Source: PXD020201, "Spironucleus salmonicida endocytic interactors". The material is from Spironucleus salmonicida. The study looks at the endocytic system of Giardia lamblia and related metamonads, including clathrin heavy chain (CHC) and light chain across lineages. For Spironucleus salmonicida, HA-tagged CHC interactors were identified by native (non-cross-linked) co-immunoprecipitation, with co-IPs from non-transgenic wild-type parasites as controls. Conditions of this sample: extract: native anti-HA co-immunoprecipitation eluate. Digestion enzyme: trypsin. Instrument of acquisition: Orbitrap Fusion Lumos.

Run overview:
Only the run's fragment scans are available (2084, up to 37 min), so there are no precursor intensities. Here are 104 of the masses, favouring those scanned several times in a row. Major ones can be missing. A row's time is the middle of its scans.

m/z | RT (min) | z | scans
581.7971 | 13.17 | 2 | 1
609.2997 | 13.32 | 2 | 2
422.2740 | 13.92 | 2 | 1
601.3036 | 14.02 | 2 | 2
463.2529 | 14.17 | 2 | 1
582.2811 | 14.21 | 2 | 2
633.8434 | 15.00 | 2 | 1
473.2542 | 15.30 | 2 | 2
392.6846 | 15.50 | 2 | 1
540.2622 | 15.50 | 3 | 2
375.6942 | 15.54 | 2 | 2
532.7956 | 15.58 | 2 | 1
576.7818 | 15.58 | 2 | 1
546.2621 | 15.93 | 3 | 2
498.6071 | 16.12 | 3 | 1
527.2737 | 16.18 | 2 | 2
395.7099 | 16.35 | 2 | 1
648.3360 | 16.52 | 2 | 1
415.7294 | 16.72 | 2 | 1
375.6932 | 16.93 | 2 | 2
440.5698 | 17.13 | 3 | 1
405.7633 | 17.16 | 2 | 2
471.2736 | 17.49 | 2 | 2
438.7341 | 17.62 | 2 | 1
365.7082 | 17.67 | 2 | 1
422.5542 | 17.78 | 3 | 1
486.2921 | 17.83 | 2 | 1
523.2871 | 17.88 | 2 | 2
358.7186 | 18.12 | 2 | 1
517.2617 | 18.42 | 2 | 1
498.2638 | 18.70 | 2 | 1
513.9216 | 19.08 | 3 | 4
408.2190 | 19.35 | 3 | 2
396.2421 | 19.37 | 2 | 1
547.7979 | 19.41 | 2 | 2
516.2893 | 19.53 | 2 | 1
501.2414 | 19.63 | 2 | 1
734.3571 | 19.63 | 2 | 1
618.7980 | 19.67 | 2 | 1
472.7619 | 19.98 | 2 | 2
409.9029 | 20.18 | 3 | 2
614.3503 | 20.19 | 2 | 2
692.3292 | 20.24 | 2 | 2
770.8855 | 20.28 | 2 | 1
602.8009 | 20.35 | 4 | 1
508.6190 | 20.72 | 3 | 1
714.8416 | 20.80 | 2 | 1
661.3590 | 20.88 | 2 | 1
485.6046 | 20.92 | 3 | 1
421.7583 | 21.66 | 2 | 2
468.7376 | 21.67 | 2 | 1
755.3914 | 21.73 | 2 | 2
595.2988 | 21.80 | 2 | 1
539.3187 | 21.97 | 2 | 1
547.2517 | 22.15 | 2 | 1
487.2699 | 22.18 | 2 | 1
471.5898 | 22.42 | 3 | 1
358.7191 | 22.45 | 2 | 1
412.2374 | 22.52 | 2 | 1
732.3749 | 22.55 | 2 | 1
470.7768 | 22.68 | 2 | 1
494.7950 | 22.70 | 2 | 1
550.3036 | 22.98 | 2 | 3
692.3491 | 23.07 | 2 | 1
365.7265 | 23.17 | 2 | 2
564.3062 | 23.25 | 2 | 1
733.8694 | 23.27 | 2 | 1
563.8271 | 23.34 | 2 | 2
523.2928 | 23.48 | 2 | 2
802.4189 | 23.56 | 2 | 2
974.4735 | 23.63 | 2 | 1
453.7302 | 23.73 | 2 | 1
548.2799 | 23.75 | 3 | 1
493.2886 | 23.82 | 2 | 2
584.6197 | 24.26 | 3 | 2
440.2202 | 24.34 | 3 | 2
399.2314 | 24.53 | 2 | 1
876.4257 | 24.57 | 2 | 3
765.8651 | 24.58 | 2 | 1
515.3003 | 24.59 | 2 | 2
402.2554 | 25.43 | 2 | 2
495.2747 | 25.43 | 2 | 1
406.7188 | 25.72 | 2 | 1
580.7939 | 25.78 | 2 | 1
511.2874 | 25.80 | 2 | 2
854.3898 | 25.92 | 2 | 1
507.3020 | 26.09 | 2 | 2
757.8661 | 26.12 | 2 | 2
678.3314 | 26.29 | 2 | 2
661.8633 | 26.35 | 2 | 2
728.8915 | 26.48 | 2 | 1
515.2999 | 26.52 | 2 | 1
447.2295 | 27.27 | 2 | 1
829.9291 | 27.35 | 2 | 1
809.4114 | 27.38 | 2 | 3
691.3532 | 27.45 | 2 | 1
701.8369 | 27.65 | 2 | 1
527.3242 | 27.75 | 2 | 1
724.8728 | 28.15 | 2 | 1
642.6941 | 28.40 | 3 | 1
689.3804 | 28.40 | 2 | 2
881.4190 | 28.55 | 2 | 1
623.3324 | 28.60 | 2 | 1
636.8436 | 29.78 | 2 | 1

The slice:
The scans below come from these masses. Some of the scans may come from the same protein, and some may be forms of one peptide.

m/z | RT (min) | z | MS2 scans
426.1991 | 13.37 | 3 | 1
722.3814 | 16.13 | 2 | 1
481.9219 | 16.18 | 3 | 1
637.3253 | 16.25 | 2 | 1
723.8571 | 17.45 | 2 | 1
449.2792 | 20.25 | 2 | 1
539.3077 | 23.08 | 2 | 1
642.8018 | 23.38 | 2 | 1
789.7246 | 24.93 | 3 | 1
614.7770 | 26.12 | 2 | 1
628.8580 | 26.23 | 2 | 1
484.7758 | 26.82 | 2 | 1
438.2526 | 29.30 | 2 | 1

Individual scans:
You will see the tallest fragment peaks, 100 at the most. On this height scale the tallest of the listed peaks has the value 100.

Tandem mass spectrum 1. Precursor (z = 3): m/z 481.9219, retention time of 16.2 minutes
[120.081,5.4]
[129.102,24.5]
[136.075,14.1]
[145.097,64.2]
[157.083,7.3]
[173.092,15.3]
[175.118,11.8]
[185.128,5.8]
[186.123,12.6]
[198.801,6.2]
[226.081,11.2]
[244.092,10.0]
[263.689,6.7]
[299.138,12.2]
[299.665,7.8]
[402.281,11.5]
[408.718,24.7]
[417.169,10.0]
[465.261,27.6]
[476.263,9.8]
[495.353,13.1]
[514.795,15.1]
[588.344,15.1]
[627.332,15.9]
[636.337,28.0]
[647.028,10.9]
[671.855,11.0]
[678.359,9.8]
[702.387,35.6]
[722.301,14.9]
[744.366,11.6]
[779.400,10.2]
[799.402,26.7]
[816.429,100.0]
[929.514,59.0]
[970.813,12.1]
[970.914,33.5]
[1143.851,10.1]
Possible peptides:
1. TAENVINNGEVKR | 99%
Source protein: Uncharacterized protein (SS50377_21144, A0A9P8S2A3)
Explained peaks: 816.429 = y7+, 145.097 = a2+, 929.514 = y8+, 702.387 = y6+, 636.337 = y11++, 465.261 = y8++, 799.402 = y7-NH3+, 408.718 = y7++, 627.332 = y11-H2O++, 173.092 = b2+, 514.795 = y9++, 588.344 = y5+, 175.118 = y1+, 402.281 = y3+, 226.081 = int(EN-H2O), 671.855 = y12++, 244.092 = int(EN)

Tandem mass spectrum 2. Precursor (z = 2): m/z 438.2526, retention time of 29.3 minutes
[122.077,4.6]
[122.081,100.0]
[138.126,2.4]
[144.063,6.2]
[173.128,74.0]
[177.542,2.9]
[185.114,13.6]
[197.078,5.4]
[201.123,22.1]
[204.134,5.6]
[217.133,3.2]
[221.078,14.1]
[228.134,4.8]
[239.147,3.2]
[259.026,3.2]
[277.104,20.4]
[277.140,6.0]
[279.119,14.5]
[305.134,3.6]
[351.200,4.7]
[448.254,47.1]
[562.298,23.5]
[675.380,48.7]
Possible peptides:
1. SLLNPFGK | 99%
Source protein: Acyltransferase (SS50377_15535, S5TWZ5)
Explained peaks: 173.128 = a2+, 675.380 = y6+, 448.254 = y4+, 562.298 = y5+, 201.123 = b2+, 204.134 = y2+, 228.134 = int(LN), 351.200 = y3+

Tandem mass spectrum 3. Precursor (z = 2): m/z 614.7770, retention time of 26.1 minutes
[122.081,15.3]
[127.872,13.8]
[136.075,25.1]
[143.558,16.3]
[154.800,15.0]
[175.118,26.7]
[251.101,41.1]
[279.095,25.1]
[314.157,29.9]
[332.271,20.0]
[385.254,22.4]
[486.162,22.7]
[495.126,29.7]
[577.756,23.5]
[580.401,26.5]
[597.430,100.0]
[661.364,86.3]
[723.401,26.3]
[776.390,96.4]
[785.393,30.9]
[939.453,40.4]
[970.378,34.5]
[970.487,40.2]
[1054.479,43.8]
Possible peptides:
1. SSDYDFELPR | 99%
Source protein: 2-(3-amino-3-carboxypropyl)histidine synthase subunit 1 (SS50377_12464, V6M2J8)
Explained peaks: 776.390 = y6+, 661.364 = y5+, 1054.479 = y8+, 251.101 = int(DY-CO), 939.453 = y7+, 175.118 = y1+, 136.075 = imm(Y), 279.095 = int(DY), 385.254 = y3+

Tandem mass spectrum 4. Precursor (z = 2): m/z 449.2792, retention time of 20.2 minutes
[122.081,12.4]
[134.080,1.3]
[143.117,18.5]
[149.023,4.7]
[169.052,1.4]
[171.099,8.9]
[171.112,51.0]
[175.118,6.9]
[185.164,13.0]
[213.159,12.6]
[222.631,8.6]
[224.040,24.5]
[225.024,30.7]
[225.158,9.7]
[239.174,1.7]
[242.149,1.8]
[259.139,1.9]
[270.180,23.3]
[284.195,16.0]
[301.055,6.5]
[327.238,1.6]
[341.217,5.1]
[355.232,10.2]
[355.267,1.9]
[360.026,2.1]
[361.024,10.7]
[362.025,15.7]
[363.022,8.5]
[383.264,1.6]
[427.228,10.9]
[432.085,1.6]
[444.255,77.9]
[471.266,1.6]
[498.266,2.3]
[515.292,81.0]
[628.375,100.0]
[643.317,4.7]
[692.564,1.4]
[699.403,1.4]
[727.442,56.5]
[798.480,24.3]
Possible peptides:
1. VAVLAPATR | 99%
Source protein: FeFe-hydrogenase 6 (SS50377_10025, K7R8M7)
Explained peaks: 628.375 = y6+, 515.292 = y5+, 444.255 = y4+, 727.442 = y7+, 171.112 = b2+, 798.480 = y8+, 270.180 = b3+, 143.117 = a2+, 284.195 = int(AVL), 185.164 = int(VL-CO), 213.159 = int(VL), 427.228 = y4-NH3+, 355.232 = int(AVLA), 222.631 = y4++, 175.118 = y1+, 498.266 = y5-NH3+, 259.139 = y2-NH3+, 355.267 = a4+, 383.264 = b4+

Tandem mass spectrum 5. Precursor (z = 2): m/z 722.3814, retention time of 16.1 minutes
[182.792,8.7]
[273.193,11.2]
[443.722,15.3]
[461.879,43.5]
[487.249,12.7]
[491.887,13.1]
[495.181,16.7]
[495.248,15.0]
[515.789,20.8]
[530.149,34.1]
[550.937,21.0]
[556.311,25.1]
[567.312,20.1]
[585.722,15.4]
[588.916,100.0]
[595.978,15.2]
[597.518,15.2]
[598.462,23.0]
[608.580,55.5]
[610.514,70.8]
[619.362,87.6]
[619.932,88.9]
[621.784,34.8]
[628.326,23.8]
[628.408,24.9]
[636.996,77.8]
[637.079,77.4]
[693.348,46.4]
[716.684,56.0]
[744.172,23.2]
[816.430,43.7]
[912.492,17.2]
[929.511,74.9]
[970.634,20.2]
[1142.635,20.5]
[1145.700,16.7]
Possible peptides:
1. TAENVINNGEVKR | 90%
Source protein: Uncharacterized protein (SS50377_21144, A0A9P8S2A3)
Explained peaks: 929.511 = y8+, 816.430 = y7+, 628.326 = b6+, 1142.635 = y10+, 912.492 = y8-NH3+

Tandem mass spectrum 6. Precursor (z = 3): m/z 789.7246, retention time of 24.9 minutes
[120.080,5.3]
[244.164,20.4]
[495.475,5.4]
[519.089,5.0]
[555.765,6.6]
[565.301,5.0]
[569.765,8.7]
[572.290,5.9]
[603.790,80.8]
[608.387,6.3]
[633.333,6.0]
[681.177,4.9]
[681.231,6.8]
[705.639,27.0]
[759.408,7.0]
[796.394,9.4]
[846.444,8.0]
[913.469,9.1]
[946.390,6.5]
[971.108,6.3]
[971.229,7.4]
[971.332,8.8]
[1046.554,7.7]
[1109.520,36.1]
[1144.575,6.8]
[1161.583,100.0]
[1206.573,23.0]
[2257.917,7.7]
Possible peptides:
1. FTGTRPVSISDPPSEYGNFAPK | 90%
Source protein: Uncharacterized protein (SS50377_12152, V6LU39)
Explained peaks: 1161.583 = b11+, 603.790 = y11++, 1109.520 = y10+, 1206.573 = y11+, 244.164 = y2+, 796.394 = y7+, 846.444 = b8+, 1046.554 = b10+, 759.408 = b7+, 633.333 = y6+, 572.290 = b11-H2O++, 120.080 = imm(F)

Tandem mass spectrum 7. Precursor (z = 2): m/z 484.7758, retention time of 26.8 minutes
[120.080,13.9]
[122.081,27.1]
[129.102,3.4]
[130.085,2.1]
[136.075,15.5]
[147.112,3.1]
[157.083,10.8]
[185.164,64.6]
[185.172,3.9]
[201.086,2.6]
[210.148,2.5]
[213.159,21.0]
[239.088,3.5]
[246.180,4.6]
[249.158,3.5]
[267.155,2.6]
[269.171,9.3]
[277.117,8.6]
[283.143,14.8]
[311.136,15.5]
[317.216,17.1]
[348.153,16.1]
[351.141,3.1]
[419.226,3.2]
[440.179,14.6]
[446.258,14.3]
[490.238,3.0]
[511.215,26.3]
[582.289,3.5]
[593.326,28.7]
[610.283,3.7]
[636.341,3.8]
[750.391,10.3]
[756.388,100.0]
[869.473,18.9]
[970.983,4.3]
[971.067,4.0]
Possible peptides:
1. VLYFEAVK | 99%
Source protein: Uncharacterized protein (SS50377_21144, A0A9P8S2A3)
Explained peaks: 756.388 = y6+, 185.164 = a2+, 593.326 = y5+, 511.215 = int(YFEA), 213.159 = b2+, 869.473 = y7+, 317.216 = y3+, 348.153 = int(FEA), 311.136 = int(YF), 136.075 = imm(Y), 283.143 = int(YF-CO), 440.179 = int(YFE), 446.258 = y4+, 120.080 = imm(F), 277.117 = int(FE), 246.180 = y2+, 129.102 = y1-H2O+, 147.112 = y1+, 201.086 = int(EA), 130.085 = y1-NH3+

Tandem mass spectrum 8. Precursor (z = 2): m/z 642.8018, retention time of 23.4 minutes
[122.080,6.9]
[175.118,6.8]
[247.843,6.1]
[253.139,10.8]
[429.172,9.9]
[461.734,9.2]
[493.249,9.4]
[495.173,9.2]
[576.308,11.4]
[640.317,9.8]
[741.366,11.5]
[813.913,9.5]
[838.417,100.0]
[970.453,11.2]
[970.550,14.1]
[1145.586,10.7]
Possible peptides:
1. SSGNTPTFGNFR | 90%
Source protein: L-serine dehydratase (SS50377_13052, V6M151)
Explained peaks: 838.417 = y7+, 741.366 = y6+, 429.172 = b5-H2O+, 640.317 = y5+, 493.249 = y4+, 175.118 = y1+

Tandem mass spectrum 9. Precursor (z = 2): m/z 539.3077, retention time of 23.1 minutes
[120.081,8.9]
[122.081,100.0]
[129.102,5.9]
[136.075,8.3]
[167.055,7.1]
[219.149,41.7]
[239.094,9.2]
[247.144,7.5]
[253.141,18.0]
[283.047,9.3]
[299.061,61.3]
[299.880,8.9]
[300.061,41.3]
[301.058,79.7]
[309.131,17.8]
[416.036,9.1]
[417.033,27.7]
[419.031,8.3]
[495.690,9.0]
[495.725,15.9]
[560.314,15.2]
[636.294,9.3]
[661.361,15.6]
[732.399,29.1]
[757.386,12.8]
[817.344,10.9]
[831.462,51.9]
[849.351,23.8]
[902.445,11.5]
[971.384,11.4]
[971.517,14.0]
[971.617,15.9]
Possible peptides:
1. FVVATGGSALR | 90%
Source protein: FeFe-hydrogenase 6 (SS50377_10025, K7R8M7)
Explained peaks: 831.462 = y9+, 219.149 = a2+, 732.399 = y8+, 661.361 = y7+, 560.314 = y6+, 120.081 = imm(F), 247.144 = b2+

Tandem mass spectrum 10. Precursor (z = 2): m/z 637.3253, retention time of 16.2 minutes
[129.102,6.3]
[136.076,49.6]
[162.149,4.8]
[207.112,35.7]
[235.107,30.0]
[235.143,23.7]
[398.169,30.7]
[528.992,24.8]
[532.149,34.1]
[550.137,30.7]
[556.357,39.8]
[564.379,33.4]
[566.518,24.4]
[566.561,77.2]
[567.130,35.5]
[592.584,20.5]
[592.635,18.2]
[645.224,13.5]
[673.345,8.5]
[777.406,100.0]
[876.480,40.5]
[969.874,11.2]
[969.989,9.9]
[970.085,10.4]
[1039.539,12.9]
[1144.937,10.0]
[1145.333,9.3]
Possible peptides:
1. YAYVSGSDKVGK | 90%
Source protein: Ribosomal protein L17 (SS50377_12843, V6M1P8)
Explained peaks: 777.406 = y8+, 136.076 = imm(Y), 876.480 = y9+, 207.112 = a2+, 398.169 = b3+, 235.107 = b2+, 1039.539 = y10+, 673.345 = y7-NH3+, 129.102 = y1-H2O+

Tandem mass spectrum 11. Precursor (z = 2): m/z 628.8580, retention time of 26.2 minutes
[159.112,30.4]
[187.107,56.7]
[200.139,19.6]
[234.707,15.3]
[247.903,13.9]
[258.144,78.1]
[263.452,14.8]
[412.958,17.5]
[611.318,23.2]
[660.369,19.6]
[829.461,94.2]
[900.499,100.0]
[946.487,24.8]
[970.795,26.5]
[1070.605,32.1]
Possible peptides:
1. SVAVAPTEELLK | 90%
Source protein: Uncharacterized protein (SS50377_11896, V6LTL0)
Explained peaks: 900.499 = y8+, 829.461 = y7+, 258.144 = b3+, 187.107 = b2+, 1070.605 = y10+, 159.112 = a2+

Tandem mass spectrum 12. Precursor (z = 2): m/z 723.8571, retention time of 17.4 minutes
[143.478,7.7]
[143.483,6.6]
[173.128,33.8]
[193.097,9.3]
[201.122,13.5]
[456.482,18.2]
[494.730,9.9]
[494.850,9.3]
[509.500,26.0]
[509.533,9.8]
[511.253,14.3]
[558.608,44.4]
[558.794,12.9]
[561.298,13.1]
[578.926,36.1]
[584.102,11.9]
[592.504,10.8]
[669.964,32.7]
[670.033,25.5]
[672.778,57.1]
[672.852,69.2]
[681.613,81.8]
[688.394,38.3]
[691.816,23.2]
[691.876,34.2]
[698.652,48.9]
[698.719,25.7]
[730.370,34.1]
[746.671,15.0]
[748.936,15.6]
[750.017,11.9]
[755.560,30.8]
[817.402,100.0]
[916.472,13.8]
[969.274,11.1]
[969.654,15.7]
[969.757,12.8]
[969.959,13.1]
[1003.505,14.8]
Possible peptides:
1. SIENSVSGPSDVQK | 90%
Source protein: Uncharacterized protein (SS50377_16882, V6LFU4)
Explained peaks: 817.402 = y8+, 730.370 = y7+, 173.128 = a2+, 1003.505 = y10+, 916.472 = y9+, 201.122 = b2+

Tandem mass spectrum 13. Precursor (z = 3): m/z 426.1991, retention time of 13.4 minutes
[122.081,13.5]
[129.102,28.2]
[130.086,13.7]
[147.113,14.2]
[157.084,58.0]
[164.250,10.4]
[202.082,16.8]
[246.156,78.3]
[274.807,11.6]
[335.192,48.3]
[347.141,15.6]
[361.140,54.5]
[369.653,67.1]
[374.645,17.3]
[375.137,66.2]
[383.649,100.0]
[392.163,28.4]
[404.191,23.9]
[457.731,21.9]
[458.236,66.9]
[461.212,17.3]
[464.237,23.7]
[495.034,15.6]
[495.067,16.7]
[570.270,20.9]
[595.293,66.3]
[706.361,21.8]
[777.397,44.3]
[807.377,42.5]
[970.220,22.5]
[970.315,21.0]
Possible peptides:
1. M[Oxidation]SQHAELESTK | 99%
Source protein: Uncharacterized protein (SS50377_21144, A0A9P8S2A3)
Explained peaks: 335.192 = y3+, 777.397 = y7+, 129.102 = y1-H2O+, 464.237 = y4+, 457.731 = y8++, 706.361 = y6+, 147.113 = y1+, 130.086 = y1-NH3+

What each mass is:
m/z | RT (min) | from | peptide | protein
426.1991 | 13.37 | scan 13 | M[Oxidation]SQHAELESTK | Uncharacterized protein (A0A9P8S2A3)
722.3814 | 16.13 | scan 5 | TAENVINNGEVKR | Uncharacterized protein (A0A9P8S2A3)
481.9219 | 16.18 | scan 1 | TAENVINNGEVKR | Uncharacterized protein (A0A9P8S2A3)
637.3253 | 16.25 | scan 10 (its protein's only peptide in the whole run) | YAYVSGSDKVGK | Ribosomal protein L17 (V6M1P8) (rests on one peptide)
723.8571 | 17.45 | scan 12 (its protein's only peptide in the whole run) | SIENSVSGPSDVQK | Uncharacterized protein (V6LFU4) (rests on one peptide)
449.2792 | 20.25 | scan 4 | VAVLAPATR | FeFe-hydrogenase 6 (K7R8M7)
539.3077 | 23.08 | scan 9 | FVVATGGSALR | FeFe-hydrogenase 6 (K7R8M7)
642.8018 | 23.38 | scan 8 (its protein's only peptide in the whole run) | SSGNTPTFGNFR | L-serine dehydratase (V6M151) (rests on one peptide)
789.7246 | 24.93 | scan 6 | FTGTRPVSISDPPSEYGNFAPK | Uncharacterized protein (V6LU39)
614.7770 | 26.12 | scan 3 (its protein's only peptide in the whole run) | SSDYDFELPR | 2-(3-amino-3-carboxypropyl)histidine synthase subunit 1 (V6M2J8) (rests on one peptide)
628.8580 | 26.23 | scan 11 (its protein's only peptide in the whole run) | SVAVAPTEELLK | Uncharacterized protein (V6LTL0) (rests on one peptide)
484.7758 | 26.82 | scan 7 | VLYFEAVK | Uncharacterized protein (A0A9P8S2A3)
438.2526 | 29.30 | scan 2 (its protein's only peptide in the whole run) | SLLNPFGK | Acyltransferase (S5TWZ5) (rests on one peptide)

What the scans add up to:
- Scans 1, 5, 7 and 13: 3 peptides of Uncharacterized protein (SS50377_21144, A0A9P8S2A3). These scans cover residues 40-47, 159-171 and 303-313 of its 407 residues.
- Scans 4 and 9: 2 peptides of FeFe-hydrogenase 6 (SS50377_10025, K7R8M7). These scans cover residues 159-167 and 413-423 of its 511 residues.